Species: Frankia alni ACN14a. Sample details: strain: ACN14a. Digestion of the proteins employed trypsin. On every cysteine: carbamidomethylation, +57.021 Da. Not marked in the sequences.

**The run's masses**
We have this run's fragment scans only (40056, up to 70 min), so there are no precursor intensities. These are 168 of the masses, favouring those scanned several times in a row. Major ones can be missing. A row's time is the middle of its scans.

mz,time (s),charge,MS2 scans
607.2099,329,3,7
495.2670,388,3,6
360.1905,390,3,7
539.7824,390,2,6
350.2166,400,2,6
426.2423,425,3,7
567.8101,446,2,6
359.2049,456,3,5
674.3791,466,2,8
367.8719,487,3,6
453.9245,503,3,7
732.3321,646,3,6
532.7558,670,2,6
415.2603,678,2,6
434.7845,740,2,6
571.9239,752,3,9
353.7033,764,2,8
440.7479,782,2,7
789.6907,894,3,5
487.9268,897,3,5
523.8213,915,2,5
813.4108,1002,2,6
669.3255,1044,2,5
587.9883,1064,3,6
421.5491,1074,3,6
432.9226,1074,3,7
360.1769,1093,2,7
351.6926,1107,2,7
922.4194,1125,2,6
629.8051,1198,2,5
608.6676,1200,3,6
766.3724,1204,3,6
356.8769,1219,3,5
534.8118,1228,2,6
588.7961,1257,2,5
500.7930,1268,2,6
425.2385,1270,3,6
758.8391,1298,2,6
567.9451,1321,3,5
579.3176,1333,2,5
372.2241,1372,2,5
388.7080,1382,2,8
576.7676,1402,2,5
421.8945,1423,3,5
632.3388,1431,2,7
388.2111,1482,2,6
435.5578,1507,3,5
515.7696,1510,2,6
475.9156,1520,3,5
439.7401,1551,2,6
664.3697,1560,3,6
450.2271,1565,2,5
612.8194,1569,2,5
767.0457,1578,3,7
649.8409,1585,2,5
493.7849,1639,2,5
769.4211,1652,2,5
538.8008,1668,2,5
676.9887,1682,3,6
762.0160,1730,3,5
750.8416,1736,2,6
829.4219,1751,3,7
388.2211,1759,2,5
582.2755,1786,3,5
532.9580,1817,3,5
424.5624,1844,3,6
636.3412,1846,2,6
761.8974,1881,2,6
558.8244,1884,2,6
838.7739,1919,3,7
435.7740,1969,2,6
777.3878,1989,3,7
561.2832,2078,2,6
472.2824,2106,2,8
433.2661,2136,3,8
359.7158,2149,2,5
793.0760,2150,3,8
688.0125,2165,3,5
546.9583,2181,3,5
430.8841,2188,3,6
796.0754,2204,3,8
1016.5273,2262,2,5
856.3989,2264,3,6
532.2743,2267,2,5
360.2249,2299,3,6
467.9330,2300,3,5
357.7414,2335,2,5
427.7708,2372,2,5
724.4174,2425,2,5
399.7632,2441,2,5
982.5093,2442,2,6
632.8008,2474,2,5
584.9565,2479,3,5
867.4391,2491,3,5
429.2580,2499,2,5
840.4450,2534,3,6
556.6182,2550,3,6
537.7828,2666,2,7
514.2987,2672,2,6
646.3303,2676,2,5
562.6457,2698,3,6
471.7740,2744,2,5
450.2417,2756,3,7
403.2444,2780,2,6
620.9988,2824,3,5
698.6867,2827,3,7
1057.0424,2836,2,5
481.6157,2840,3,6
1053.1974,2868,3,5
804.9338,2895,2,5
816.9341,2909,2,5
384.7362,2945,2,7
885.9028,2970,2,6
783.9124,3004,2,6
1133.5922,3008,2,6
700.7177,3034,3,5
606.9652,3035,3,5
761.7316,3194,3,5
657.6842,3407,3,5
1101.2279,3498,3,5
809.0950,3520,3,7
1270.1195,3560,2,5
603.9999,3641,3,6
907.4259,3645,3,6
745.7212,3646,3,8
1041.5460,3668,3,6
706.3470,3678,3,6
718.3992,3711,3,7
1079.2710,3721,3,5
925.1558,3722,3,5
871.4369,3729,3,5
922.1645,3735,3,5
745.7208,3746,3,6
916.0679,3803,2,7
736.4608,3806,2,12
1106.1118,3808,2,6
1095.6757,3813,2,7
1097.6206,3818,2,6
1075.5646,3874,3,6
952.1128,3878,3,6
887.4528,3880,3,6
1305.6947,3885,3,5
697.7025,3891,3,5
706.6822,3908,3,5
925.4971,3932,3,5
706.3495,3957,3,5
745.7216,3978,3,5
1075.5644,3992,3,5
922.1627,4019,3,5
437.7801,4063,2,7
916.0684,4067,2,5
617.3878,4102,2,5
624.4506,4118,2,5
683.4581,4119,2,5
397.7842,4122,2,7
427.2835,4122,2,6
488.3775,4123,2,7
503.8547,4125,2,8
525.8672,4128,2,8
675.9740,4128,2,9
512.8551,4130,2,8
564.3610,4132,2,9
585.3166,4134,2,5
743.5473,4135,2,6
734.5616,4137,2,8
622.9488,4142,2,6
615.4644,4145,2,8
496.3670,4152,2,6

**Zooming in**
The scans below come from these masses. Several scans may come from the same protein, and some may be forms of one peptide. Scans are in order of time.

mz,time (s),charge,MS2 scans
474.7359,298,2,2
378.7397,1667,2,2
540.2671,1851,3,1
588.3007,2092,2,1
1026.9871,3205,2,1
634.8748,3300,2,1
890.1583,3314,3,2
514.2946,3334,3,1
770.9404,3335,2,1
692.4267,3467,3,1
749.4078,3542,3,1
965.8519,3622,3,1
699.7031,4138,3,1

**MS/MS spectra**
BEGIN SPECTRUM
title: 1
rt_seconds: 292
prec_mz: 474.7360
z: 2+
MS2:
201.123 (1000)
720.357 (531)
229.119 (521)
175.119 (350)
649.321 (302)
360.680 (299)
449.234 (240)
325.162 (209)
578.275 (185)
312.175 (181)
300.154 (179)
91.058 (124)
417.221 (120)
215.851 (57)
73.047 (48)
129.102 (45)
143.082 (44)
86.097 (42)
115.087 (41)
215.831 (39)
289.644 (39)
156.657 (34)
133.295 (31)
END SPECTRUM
Peaks accounted for: 175.12 is y(1) | 312.18 is y(2) | 449.23 is y(3) | 578.28 is y(4) | 289.64 is y(4) 2+ | 649.32 is y(5) | 325.16 is y(5) 2+ | 720.36 is y(6) | 360.68 is y(6) 2+ | 417.22 is y(7) 2+ | 229.12 is b(2) | 300.15 is b(3) | 201.12 is a(2) | 115.09 is internal AA-CO | 143.08 is internal AA | 86.10 is L/I immonium
Peptide matches:
- DLAAEHHR, 99%

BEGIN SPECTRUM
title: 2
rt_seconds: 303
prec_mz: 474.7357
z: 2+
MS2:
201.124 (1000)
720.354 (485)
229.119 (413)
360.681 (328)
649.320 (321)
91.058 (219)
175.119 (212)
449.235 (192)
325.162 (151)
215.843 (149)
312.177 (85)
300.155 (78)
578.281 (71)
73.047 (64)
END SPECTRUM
Same precursor as scan 1 and at about the same time. Recurring here: that scan's y(1), y(2), y(3), y(4), y(5), y(5) 2+, y(6) and y(6) 2+.
Peaks accounted for: 175.12 is y(1) | 312.18 is y(2) | 449.24 is y(3) | 578.28 is y(4) | 649.32 is y(5) | 325.16 is y(5) 2+ | 720.35 is y(6) | 360.68 is y(6) 2+ | 229.12 is b(2) | 300.16 is b(3) | 201.12 is a(2)
Peptide matches:
- DLAAEHHR, 99%

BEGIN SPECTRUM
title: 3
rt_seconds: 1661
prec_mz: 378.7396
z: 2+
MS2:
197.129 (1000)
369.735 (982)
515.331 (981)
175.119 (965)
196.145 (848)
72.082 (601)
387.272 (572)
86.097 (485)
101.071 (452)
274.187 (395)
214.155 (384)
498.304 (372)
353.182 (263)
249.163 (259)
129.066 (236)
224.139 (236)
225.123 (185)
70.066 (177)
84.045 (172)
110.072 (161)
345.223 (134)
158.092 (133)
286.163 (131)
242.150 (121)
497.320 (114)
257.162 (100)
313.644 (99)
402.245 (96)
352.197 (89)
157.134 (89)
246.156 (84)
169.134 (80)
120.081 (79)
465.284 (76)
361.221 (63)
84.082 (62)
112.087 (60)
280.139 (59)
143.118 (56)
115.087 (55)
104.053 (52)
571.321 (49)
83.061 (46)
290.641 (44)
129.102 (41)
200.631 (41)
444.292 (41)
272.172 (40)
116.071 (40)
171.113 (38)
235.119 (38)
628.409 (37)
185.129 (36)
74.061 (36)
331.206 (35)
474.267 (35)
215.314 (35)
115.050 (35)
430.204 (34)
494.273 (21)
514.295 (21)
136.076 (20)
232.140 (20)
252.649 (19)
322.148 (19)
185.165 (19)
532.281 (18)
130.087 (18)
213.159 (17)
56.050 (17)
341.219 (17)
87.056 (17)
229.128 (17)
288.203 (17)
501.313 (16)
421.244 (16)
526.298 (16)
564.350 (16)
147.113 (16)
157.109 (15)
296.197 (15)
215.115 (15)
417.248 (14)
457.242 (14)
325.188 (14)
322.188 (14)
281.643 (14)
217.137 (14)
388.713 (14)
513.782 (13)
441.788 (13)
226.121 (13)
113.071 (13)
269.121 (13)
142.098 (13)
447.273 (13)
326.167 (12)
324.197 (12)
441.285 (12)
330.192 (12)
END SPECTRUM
Peaks accounted for: 175.12 is y(1) | 232.14 is y(2) | 345.22 is y(3) | 402.25 is y(4) | 515.33 is y(5) | 628.41 is y(6) | 242.15 is b(2) | 157.11 is y(1)-H2O | 158.09 is y(1)-NH3 | 215.12 is y(2)-NH3 | 498.30 is y(5)-NH3 | 224.14 is b(2)-H2O | 225.12 is b(2)-NH3 | 564.35 is b(6)-H2O | 101.07 is a(1) | 214.16 is a(2) | 369.74 is precursor-H2O 2+ | 143.12 is internal LG-CO | 171.11 is internal LG | 341.22 is internal LGLG | 84.05 is Q-NH3 immonium | 86.10 is L/I immonium | 112.09 is R-NH3 immonium
Peptide matches:
- QILGLGR, 90%
- AGLGLLGR, 5%
Different peptides fit this precursor.

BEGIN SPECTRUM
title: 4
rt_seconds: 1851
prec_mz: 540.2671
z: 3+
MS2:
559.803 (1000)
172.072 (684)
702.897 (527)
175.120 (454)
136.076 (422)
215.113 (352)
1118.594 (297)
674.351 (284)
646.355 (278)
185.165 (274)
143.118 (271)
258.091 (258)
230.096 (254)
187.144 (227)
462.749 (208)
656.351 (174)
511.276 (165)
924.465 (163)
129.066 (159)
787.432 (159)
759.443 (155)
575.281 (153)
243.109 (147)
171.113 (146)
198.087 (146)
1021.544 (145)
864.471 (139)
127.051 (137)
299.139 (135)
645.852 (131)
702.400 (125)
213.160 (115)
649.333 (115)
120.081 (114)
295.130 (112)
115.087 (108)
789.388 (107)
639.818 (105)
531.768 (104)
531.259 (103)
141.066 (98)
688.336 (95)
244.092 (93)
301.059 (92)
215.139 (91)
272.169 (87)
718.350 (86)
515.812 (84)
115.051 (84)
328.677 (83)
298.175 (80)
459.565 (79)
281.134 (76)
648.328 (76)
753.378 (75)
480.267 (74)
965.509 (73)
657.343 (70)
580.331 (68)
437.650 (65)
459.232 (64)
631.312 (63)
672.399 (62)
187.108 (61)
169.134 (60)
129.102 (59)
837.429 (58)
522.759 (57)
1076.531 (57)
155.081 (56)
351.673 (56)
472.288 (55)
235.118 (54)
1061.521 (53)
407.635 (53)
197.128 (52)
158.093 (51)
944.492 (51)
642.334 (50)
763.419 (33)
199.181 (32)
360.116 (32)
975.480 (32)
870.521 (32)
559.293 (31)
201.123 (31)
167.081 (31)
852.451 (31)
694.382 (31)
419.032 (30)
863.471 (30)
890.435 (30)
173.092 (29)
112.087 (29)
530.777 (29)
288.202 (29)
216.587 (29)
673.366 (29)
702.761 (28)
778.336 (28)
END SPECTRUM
Peaks accounted for: none
Peptide matches: unknown

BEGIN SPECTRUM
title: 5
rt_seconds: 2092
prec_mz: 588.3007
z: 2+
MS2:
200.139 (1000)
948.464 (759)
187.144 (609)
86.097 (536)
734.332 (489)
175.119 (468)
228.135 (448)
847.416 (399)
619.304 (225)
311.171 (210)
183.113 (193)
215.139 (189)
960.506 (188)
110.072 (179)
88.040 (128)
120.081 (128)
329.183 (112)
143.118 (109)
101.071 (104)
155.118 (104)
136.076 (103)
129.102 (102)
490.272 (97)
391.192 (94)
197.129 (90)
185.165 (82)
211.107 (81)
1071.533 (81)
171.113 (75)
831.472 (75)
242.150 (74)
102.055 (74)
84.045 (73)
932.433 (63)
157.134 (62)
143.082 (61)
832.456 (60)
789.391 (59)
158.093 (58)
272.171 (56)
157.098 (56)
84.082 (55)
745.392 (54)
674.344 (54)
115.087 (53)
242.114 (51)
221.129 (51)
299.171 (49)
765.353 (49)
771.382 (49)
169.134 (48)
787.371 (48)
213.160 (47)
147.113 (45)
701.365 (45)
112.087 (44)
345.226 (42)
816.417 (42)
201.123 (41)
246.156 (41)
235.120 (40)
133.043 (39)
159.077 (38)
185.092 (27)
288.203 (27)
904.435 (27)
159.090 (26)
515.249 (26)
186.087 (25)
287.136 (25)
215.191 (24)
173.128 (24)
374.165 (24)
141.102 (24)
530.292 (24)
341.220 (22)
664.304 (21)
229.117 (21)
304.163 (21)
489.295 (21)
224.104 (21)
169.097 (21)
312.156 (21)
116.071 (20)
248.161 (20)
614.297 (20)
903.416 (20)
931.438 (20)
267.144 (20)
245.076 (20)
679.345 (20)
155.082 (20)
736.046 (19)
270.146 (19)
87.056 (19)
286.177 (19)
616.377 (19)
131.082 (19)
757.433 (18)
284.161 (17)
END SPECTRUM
Peaks accounted for: 175.12 is y(1) | 304.16 is y(2) | 391.19 is y(3) | 619.30 is y(5) | 734.33 is y(6) | 847.42 is y(7) | 948.46 is y(8) | 228.14 is b(2) | 329.18 is b(3) | 158.09 is y(1)-NH3 | 287.14 is y(2)-NH3 | 374.17 is y(3)-NH3 | 931.44 is y(8)-NH3 | 211.11 is b(2)-NH3 | 311.17 is b(3)-H2O | 312.16 is b(3)-NH3 | 87.06 is a(1) | 200.14 is a(2) | 187.14 is internal LT-CO | 197.13 is internal LT-H2O | 201.12 is internal ID-CO | 215.14 is internal LT | 229.12 is internal ID | 245.08 is internal DE | 84.05 is E-H2O immonium | 86.10 is L/I immonium | 88.04 is D immonium | 102.06 is E immonium | 112.09 is R-NH3 immonium
Peptide matches:
- NLTIDEVSER, 99%

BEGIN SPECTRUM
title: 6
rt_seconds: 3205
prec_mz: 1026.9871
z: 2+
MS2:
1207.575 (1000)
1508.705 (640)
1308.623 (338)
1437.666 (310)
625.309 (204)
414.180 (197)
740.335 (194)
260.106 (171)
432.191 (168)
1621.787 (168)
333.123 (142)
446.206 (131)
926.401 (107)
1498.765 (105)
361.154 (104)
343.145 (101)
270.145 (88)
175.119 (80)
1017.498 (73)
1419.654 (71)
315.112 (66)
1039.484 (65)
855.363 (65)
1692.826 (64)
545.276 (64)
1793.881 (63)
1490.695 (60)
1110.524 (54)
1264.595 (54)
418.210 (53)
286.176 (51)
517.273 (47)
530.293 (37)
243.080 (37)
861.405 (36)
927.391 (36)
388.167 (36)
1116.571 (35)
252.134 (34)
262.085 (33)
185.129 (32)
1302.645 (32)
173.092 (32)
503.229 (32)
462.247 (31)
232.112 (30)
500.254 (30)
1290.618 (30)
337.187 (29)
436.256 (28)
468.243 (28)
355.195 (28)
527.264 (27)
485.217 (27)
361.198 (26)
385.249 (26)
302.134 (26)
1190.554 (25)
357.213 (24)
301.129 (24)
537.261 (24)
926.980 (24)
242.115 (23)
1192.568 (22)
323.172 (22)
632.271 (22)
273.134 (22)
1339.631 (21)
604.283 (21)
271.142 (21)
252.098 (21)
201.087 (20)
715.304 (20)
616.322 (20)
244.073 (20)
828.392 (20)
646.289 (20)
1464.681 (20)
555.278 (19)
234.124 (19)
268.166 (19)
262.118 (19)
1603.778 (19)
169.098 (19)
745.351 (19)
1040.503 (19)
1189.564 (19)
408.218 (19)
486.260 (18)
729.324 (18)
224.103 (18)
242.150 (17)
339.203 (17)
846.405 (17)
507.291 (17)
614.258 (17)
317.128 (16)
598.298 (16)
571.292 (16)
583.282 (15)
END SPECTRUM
Peaks accounted for: 175.12 is y(1) | 361.20 is y(2) | 462.25 is y(3) | 625.31 is y(4) | 740.34 is y(5) | 855.36 is y(6) | 926.40 is y(7) | 1039.48 is y(8) | 1110.52 is y(9) | 1207.58 is y(10) | 1308.62 is y(11) | 1437.67 is y(12) | 1508.71 is y(13) | 1621.79 is y(14) | 1692.83 is y(15) | 1793.88 is y(16) | 260.11 is b(2) | 361.15 is b(3) | 432.19 is b(4) | 545.28 is b(5) | 745.35 is b(7) | 846.41 is b(8) | 1189.56 is y(10)-H2O | 1190.55 is y(10)-NH3 | 1290.62 is y(11)-H2O | 1419.65 is y(12)-H2O | 1490.70 is y(13)-H2O | 1603.78 is y(14)-H2O | 343.15 is b(3)-H2O | 414.18 is b(4)-H2O | 527.26 is b(5)-H2O | 598.30 is b(6)-H2O | 828.39 is b(8)-H2O | 232.11 is a(2) | 169.10 is internal PA | 173.09 is internal TA | 185.13 is internal AI | 201.09 is internal AE | 244.07 is internal CT-H2O | 252.13 is internal TPA-H2O | 262.09 is internal CT | 268.17 is internal TAI-H2O | 270.15 is internal TPA | 286.18 is internal TAI | 302.13 is internal AET | 315.11 is internal CTA-H2O | 333.12 is internal CTA | 357.21 is internal TAIA | 446.21 is internal CTAI | 468.24 is internal PALAD
Peptide matches:
- VCTAIAETPALADDYTWR, 99%

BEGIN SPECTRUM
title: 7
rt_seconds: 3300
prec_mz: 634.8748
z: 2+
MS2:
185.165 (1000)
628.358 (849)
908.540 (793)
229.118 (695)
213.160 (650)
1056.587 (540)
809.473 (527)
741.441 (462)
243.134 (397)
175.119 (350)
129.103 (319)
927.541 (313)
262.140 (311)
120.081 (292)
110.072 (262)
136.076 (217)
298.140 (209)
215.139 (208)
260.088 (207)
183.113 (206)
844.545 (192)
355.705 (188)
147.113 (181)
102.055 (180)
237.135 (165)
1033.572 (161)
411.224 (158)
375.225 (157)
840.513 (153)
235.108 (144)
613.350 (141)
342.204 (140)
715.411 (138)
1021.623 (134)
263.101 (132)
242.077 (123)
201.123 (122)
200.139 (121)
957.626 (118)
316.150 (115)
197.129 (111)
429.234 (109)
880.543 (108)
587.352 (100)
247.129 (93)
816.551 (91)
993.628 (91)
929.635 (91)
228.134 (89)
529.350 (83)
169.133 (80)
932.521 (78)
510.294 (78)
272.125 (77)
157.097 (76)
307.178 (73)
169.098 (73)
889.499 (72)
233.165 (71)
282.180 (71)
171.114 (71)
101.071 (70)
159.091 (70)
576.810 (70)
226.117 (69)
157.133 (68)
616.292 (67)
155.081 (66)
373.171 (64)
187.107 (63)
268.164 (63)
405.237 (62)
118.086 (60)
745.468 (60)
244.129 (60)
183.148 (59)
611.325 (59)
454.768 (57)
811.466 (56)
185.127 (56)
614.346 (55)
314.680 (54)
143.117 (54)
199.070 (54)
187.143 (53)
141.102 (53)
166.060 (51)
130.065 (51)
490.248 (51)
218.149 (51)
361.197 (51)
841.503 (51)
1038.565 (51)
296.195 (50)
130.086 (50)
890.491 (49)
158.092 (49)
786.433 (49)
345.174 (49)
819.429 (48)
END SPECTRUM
Peaks accounted for: 175.12 is y(1) | 361.20 is y(2) | 628.36 is y(5) | 314.68 is y(5) 2+ | 741.44 is y(6) | 840.51 is y(7) | 927.54 is y(8) | 1056.59 is y(9) | 213.16 is b(2) | 342.20 is b(3) | 429.23 is b(4) | 809.47 is b(8) | 908.54 is b(9) | 158.09 is y(1)-NH3 | 611.33 is y(5)-NH3 | 1038.57 is y(9)-H2O | 411.22 is b(4)-H2O | 510.29 is b(5)-H2O | 185.17 is a(2) | 141.10 is internal PA-CO | 143.12 is internal AV-CO | 169.10 is internal PA | 171.11 is internal AV | 187.11 is internal SV | 201.12 is internal VE-CO | 229.12 is internal VE | 268.16 is internal PAV | 282.18 is internal IPA | 298.14 is internal VES-H2O | 316.15 is internal VES | 102.06 is E immonium | 159.09 is W immonium
Peptide matches:
- LVESVIPAVWR, 99%

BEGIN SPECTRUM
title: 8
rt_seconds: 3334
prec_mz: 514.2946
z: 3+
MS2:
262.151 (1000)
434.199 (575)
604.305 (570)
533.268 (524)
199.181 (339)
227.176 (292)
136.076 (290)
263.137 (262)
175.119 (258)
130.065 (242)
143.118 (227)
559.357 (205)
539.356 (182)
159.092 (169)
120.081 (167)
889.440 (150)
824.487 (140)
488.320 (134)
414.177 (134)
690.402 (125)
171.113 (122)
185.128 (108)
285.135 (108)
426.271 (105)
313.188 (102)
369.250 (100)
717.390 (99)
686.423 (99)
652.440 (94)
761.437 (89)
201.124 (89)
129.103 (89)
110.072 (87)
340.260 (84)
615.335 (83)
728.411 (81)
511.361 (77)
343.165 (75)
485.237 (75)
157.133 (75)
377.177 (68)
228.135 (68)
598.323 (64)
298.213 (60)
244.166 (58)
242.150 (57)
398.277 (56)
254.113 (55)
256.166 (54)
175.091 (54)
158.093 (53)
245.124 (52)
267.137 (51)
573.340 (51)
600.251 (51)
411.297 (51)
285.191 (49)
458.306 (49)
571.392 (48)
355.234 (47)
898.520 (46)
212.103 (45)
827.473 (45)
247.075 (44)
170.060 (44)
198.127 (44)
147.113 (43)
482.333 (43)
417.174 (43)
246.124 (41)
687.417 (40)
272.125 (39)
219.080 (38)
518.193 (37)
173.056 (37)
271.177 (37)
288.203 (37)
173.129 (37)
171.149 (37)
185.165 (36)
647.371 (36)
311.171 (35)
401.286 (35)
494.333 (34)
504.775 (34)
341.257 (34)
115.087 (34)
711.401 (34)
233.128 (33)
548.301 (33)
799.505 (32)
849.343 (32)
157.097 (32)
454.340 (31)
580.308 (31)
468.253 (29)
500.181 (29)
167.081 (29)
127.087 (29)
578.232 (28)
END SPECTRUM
Peaks accounted for: 175.12 is y(1) | 262.15 is y(2) | 377.18 is y(3) | 434.20 is y(4) | 533.27 is y(5) | 267.14 is y(5) 2+ | 604.31 is y(6) | 717.39 is y(7) | 889.44 is y(9) | 227.18 is b(2) | 340.26 is b(3) | 411.30 is b(4) | 482.33 is b(5) | 539.36 is b(6) | 652.44 is b(7) | 824.49 is b(9) | 158.09 is y(1)-NH3 | 245.12 is y(2)-NH3 | 417.17 is y(4)-NH3 | 199.18 is a(2) | 454.34 is a(5) | 511.36 is a(6) | 129.10 is internal VG-CO | 143.12 is internal GI-CO | 157.10 is internal VG | 157.13 is internal LA-CO | 171.11 is internal GI | 173.06 is internal GD | 185.13 is internal LA | 242.15 is internal AGI | 256.17 is internal LAA | 272.13 is internal VGD | 298.21 is internal LLA | 313.19 is internal LAAG | 369.25 is internal LLAA
Peptide matches:
- ILLAAGIGDIAVGDSR, 99%
Probable second peptide in the scan: GGLILDIGLR, charge 2, m/z 513.82; its peaks: 228.14 is b(3) | 288.20 is y(2) | 458.31 is y(4) | 573.34 is y(5) | 686.42 is y(6) | 799.51 is y(7)

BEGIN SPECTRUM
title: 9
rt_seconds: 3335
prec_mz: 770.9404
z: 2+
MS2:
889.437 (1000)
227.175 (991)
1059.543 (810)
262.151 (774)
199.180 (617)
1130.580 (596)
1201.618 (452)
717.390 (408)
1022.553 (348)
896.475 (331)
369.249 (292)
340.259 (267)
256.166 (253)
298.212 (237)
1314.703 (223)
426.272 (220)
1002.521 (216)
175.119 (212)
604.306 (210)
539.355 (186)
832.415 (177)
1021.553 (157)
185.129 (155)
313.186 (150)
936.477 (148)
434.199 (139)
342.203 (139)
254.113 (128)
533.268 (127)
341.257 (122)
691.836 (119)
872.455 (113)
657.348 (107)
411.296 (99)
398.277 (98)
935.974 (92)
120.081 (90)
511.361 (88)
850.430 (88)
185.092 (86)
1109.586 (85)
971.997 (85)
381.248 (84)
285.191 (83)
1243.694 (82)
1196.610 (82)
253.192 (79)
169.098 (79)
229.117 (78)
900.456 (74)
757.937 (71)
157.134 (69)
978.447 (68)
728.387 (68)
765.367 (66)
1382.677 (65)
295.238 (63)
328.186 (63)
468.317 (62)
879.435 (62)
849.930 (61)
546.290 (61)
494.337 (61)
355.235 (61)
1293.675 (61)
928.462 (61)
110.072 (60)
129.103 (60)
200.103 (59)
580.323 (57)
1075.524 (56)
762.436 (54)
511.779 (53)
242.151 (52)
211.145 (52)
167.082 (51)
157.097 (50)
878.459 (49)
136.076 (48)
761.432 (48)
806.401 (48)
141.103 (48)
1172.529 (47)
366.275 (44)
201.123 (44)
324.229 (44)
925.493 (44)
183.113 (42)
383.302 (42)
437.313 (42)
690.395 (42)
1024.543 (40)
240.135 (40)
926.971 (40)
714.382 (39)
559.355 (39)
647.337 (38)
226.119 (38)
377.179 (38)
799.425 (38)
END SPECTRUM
Same neutral mass as scan 8, at another charge and at about the same time. Recurring here: that scan's y(1), y(2), y(3), y(4), y(5), y(6), y(7) and y(9).
Peaks accounted for: 175.12 is y(1) | 262.15 is y(2) | 377.18 is y(3) | 434.20 is y(4) | 533.27 is y(5) | 604.31 is y(6) | 717.39 is y(7) | 832.42 is y(8) | 889.44 is y(9) | 1002.52 is y(10) | 1059.54 is y(11) | 1130.58 is y(12) | 1201.62 is y(13) | 1314.70 is y(14) | 227.18 is b(2) | 340.26 is b(3) | 411.30 is b(4) | 539.36 is b(6) | 199.18 is a(2) | 383.30 is a(4) | 511.36 is a(6) | 129.10 is internal VG-CO | 157.10 is internal VG | 157.13 is internal LA-CO | 185.13 is internal LA | 200.10 is internal AAG | 201.12 is internal DI-CO | 229.12 is internal DI | 242.15 is internal AGI | 256.17 is internal LAA | 298.21 is internal LLA | 313.19 is internal LAAG | 369.25 is internal LLAA
Peptide matches:
- ILLAAGIGDIAVGDSR, 99%
Probable second peptide in the scan: MDPSSPYAMASLLR, charge 2, m/z 769.87; its peaks: 559.36 is y(5) | 690.40 is y(6) | 761.43 is y(7) | 1021.55 is y(9)

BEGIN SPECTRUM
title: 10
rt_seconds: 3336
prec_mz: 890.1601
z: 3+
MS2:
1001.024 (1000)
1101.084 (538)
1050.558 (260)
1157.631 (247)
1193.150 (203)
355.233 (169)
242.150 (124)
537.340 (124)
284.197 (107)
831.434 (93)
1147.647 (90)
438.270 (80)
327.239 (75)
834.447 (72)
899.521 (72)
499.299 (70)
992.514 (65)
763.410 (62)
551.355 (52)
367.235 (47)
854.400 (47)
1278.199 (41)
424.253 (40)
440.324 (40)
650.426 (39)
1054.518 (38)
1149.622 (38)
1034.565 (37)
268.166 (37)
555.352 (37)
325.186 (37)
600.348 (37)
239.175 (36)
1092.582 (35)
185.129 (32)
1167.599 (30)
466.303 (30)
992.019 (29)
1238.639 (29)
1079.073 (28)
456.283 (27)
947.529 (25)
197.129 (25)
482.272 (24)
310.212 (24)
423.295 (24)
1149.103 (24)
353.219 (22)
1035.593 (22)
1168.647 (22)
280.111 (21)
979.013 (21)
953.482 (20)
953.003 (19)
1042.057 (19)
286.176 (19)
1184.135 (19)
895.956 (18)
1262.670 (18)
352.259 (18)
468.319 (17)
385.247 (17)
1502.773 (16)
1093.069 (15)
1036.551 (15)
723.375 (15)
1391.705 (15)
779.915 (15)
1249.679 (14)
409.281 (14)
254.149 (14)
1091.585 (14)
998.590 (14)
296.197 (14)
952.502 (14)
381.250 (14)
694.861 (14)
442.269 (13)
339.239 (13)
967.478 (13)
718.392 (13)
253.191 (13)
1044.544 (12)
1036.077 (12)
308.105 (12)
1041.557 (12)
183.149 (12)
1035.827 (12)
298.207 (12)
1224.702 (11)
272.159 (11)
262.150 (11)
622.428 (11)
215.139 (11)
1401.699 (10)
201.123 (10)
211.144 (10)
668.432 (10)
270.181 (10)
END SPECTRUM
Peaks accounted for: 499.30 is y(5) | 600.35 is y(6) | 763.41 is y(7) | 834.45 is y(8) | 947.53 is y(9) | 1034.57 is y(10) | 1147.65 is y(11) | 1262.67 is y(12) | 1391.71 is y(13) | 831.43 is y(15) 2+ | 895.96 is y(16) 2+ | 952.50 is y(17) 2+ | 1001.02 is y(18) 2+ | 1050.56 is y(19) 2+ | 1101.08 is y(20) 2+ | 1157.63 is y(21) 2+ | 1193.15 is y(22) 2+ | 1249.68 is y(23) 2+ | 1278.20 is y(24) 2+ | 284.20 is b(3) | 355.23 is b(4) | 468.32 is b(5) | 668.43 is b(7) | 482.27 is y(5)-NH3 | 992.02 is y(18)-H2O 2+ | 992.51 is y(18)-NH3 2+ | 1041.56 is y(19)-H2O 2+ | 1042.06 is y(19)-NH3 2+ | 1149.10 is y(21)-NH3 2+ | 1184.14 is y(22)-H2O 2+ | 551.36 is b(6)-H2O | 650.43 is b(7)-H2O | 327.24 is a(4) | 440.32 is a(5) | 183.15 is internal PL-CO | 185.13 is internal IA | 197.13 is internal VP | 201.12 is internal TV | 211.14 is internal PL | 215.14 is internal LT | 242.15 is internal GIA | 254.15 is internal PGV | 268.17 is internal ALT-H2O | 272.16 is internal SLA | 286.18 is internal ALT | 310.21 is internal VPL | 325.19 is internal PGVA | 385.25 is internal ALTV | 953.00 is y(17) 2+ isotope
Peptide matches:
- IGIALTVPLENREDLSLAYTPGVAR, 99%

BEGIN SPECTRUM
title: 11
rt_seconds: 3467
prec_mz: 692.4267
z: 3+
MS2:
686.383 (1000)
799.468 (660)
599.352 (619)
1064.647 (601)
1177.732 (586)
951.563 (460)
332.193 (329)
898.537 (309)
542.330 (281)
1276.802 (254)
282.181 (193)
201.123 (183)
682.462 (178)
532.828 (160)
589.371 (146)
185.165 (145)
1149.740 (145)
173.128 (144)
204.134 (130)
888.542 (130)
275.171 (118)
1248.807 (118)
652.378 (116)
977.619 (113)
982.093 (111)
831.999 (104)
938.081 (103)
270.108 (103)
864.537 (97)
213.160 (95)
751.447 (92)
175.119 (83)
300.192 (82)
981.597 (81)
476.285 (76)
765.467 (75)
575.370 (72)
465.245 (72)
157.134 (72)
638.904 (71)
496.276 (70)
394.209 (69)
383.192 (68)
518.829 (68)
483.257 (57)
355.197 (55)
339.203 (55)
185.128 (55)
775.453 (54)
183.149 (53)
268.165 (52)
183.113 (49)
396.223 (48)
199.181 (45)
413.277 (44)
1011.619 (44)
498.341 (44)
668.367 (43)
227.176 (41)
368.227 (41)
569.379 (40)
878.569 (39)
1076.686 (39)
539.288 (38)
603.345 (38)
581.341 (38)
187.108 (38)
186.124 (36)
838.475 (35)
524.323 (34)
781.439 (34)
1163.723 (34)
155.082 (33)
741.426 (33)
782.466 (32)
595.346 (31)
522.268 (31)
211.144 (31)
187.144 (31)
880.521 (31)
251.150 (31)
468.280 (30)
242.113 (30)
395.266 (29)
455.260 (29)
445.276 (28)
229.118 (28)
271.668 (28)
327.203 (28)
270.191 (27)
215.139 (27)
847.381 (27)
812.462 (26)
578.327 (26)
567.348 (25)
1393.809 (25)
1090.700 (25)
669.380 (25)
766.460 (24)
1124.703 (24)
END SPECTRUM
Peaks accounted for: 204.13 is y(2) | 275.17 is y(3) | 332.19 is y(4) | 445.28 is y(5) | 542.33 is y(6) | 271.67 is y(6) 2+ | 599.35 is y(7) | 686.38 is y(8) | 799.47 is y(9) | 898.54 is y(10) | 1011.62 is y(11) | 1124.70 is y(12) | 1393.81 is y(15) | 775.45 is y(16) 2+ | 832.00 is y(17) 2+ | 888.54 is y(18) 2+ | 938.08 is y(19) 2+ | 981.60 is y(20) 2+ | 201.12 is b(2) | 300.19 is b(3) | 413.28 is b(4) | 682.46 is b(6) | 951.56 is b(9) | 476.29 is b(9) 2+ | 1064.65 is b(10) | 532.83 is b(10) 2+ | 1177.73 is b(11) | 589.37 is b(11) 2+ | 1276.80 is b(12) | 638.90 is b(12) 2+ | 186.12 is y(2)-H2O | 187.11 is y(2)-NH3 | 668.37 is y(8)-H2O | 880.52 is y(10)-H2O | 183.11 is b(2)-H2O | 282.18 is b(3)-H2O | 395.27 is b(4)-H2O | 173.13 is a(2) | 1149.74 is a(11) | 1248.81 is a(12) | 155.08 is internal PG | 183.15 is internal PL-CO | 185.17 is internal VL-CO | 199.18 is internal LL-CO | 211.14 is internal PL | 213.16 is internal VL | 227.18 is internal LL | 229.12 is internal DL | 242.11 is internal SGP | 268.17 is internal GPL | 270.11 is internal PGD | 270.19 is internal LR | 339.20 is internal PLGA | 355.20 is internal LSGP | 383.19 is internal PGDL | 396.22 is internal PLGAG | 496.28 is internal PGDLL | 595.35 is internal PGDLLV | 982.09 is y(20) 2+ isotope
Peptide matches:
- LSVLLRPGDLLVLSGPLGAGK, 99%

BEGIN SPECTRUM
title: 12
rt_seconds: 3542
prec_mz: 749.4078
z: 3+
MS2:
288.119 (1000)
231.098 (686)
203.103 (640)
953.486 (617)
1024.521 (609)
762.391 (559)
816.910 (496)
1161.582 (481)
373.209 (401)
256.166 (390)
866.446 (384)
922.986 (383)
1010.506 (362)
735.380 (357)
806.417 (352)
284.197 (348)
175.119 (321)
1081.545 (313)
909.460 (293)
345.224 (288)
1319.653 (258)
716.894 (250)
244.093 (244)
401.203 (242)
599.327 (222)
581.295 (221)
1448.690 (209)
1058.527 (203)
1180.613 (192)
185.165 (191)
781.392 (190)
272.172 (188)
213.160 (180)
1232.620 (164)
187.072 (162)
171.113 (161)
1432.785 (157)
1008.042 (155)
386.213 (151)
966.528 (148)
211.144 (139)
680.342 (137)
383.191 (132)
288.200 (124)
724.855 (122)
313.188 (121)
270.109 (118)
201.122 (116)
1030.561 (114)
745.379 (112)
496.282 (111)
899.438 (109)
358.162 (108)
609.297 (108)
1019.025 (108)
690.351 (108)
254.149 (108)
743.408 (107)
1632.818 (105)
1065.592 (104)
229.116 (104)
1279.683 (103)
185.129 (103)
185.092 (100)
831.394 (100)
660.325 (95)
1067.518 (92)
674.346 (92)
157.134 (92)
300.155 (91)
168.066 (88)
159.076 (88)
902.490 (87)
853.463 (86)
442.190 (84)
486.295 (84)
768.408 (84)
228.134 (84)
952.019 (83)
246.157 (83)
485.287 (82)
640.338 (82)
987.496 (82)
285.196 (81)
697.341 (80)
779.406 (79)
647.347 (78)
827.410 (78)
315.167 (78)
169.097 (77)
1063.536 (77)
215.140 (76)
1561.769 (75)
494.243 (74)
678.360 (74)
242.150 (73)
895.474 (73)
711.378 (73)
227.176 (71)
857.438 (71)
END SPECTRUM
Peaks accounted for: 175.12 is y(1) | 272.17 is y(2) | 386.21 is y(3) | 485.29 is y(4) | 599.33 is y(5) | 762.39 is y(6) | 909.46 is y(7) | 1010.51 is y(8) | 1081.55 is y(9) | 1180.61 is y(10) | 1279.68 is y(11) | 640.34 is y(11) 2+ | 256.17 is b(3) | 966.53 is b(11) | 1065.59 is b(12) | 1063.54 is y(9)-H2O
Peptide matches:
- AALLGPASADVVVATFYNVNPR with an M+1 precursor, 99%

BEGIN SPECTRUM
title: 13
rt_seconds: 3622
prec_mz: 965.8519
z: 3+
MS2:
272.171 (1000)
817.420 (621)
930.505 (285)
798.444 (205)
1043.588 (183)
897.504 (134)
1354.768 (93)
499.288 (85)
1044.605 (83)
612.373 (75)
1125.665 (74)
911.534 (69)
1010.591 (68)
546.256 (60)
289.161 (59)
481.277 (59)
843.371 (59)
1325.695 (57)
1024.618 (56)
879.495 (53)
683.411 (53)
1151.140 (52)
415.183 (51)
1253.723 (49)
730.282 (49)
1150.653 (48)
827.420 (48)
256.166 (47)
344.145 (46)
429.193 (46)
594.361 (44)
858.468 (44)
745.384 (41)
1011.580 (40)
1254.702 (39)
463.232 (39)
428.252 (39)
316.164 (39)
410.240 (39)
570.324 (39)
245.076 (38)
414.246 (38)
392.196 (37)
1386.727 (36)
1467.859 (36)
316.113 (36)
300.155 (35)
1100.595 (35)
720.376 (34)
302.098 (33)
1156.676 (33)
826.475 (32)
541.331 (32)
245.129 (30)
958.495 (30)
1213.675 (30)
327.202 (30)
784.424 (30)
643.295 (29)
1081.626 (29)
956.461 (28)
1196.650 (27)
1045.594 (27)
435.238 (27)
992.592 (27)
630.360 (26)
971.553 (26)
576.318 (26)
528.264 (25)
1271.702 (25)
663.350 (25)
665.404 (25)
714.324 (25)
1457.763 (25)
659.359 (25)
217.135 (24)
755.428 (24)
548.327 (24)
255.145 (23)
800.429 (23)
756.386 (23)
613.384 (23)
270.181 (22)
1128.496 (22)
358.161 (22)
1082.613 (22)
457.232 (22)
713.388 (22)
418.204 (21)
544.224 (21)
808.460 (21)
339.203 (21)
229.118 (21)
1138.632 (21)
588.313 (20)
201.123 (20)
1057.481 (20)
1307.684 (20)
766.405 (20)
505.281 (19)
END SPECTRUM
Peaks accounted for: 272.17 is y(2) | 817.42 is y(7) | 930.51 is y(8) | 1043.59 is y(9) | 1156.68 is y(10) | 1271.70 is y(11) | 1386.73 is y(12) | 1457.76 is y(13) | 256.17 is b(3) | 327.20 is b(4) | 428.25 is b(5) | 499.29 is b(6) | 612.37 is b(7) | 683.41 is b(8) | 897.50 is b(10) | 1010.59 is b(11) | 1081.63 is b(12) | 1196.65 is b(13) | 1325.70 is b(14) | 255.15 is y(2)-NH3 | 570.32 is y(10)-NH3 2+ | 410.24 is b(5)-H2O | 481.28 is b(6)-H2O | 594.36 is b(7)-H2O | 665.40 is b(8)-H2O | 879.50 is b(10)-H2O | 1307.68 is b(14)-H2O | 201.12 is internal DL-CO | 229.12 is internal DL | 245.08 is internal DE | 300.16 is internal LAD | 302.10 is internal ADD | 316.11 is internal ADE | 344.15 is internal DDL | 358.16 is internal DEL | 415.18 is internal LADD | 457.23 is internal DDLI | 546.26 is internal PSVFD
Peptide matches:
- LAAATALADVIADELADDLIIPSVFDPR, 99%
Probable second peptide in the scan: APFFLTQTLLPLLADGGR, charge 2, m/z 965.55; its peaks: 289.16 is y(3) | 316.16 is b(3) | 463.23 is b(4) | 576.32 is b(5) | 588.31 is y(6) | 798.44 is y(8) | 911.53 is y(9) | 1024.62 is y(10) | 1125.67 is y(11) | 1253.72 is y(12) | 1354.77 is y(13) | 1467.86 is y(14)

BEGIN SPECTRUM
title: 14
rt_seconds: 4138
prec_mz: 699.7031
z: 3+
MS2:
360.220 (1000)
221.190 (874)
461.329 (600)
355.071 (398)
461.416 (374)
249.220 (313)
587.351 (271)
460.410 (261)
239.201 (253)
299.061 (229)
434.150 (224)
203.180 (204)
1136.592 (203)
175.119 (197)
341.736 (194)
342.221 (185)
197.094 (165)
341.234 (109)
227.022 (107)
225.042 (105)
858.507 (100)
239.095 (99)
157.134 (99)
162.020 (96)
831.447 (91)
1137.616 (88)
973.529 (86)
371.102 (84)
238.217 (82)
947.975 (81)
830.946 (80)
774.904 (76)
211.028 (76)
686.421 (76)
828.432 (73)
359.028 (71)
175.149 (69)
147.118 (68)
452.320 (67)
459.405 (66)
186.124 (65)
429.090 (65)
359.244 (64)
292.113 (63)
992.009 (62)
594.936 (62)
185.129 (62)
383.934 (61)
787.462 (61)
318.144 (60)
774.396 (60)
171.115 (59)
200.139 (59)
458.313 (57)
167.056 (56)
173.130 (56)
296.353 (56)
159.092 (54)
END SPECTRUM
Peaks accounted for: none
Peptide matches: no reliable match

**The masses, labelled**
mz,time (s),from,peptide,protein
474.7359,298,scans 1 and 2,DLAAEHHR,VOC domain-containing protein (Q0RJ54)
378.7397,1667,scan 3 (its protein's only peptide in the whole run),QILGLGR,Uncharacterized protein (Q0RTY0) (rests on one peptide)
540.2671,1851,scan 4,unknown,-
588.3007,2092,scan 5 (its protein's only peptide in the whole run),NLTIDEVSER,HTH cro/C1-type domain-containing protein (Q0RDU9) (rests on one peptide)
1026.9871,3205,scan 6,VCTAIAETPALADDYTWR,"Malate dehydrogenase (NAD-dependent malic enzyme, NAD-ME) (Q0RD63)"
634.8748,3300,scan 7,LVESVIPAVWR,SalK (Q0RIG1)
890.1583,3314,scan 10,IGIALTVPLENREDLSLAYTPGVAR,"Malate dehydrogenase (NAD-dependent malic enzyme, NAD-ME) (Q0RD63)"
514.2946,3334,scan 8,ILLAAGIGDIAVGDSR,"Malate dehydrogenase (NAD-dependent malic enzyme, NAD-ME) (Q0RD63)"
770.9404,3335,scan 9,ILLAAGIGDIAVGDSR,"Malate dehydrogenase (NAD-dependent malic enzyme, NAD-ME) (Q0RD63)"
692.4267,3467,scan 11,LSVLLRPGDLLVLSGPLGAGK,tRNA threonylcarbamoyladenosine biosynthesis protein TsaE (Q0RRM6)
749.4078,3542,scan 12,AALLGPASADVVVATFYNVNPR with an M+1 precursor,SalK (Q0RIG1)
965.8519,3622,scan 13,LAAATALADVIADELADDLIIPSVFDPR,"Malate dehydrogenase (NAD-dependent malic enzyme, NAD-ME) (Q0RD63)"
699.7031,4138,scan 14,unknown,-

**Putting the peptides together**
- Scans 6, 8, 9, 10 and 13: 4 peptides of Malate dehydrogenase (NAD-dependent malic enzyme, NAD-ME) (FRAAL5985, Q0RD63). These scans cover residues 40-82, 224-239 and 361-388 of its 409 residues.
- Scans 7 and 12: 2 peptides of SalK (FRAAL4066, Q0RIG1). These scans cover residues 65-97 of its 328 residues.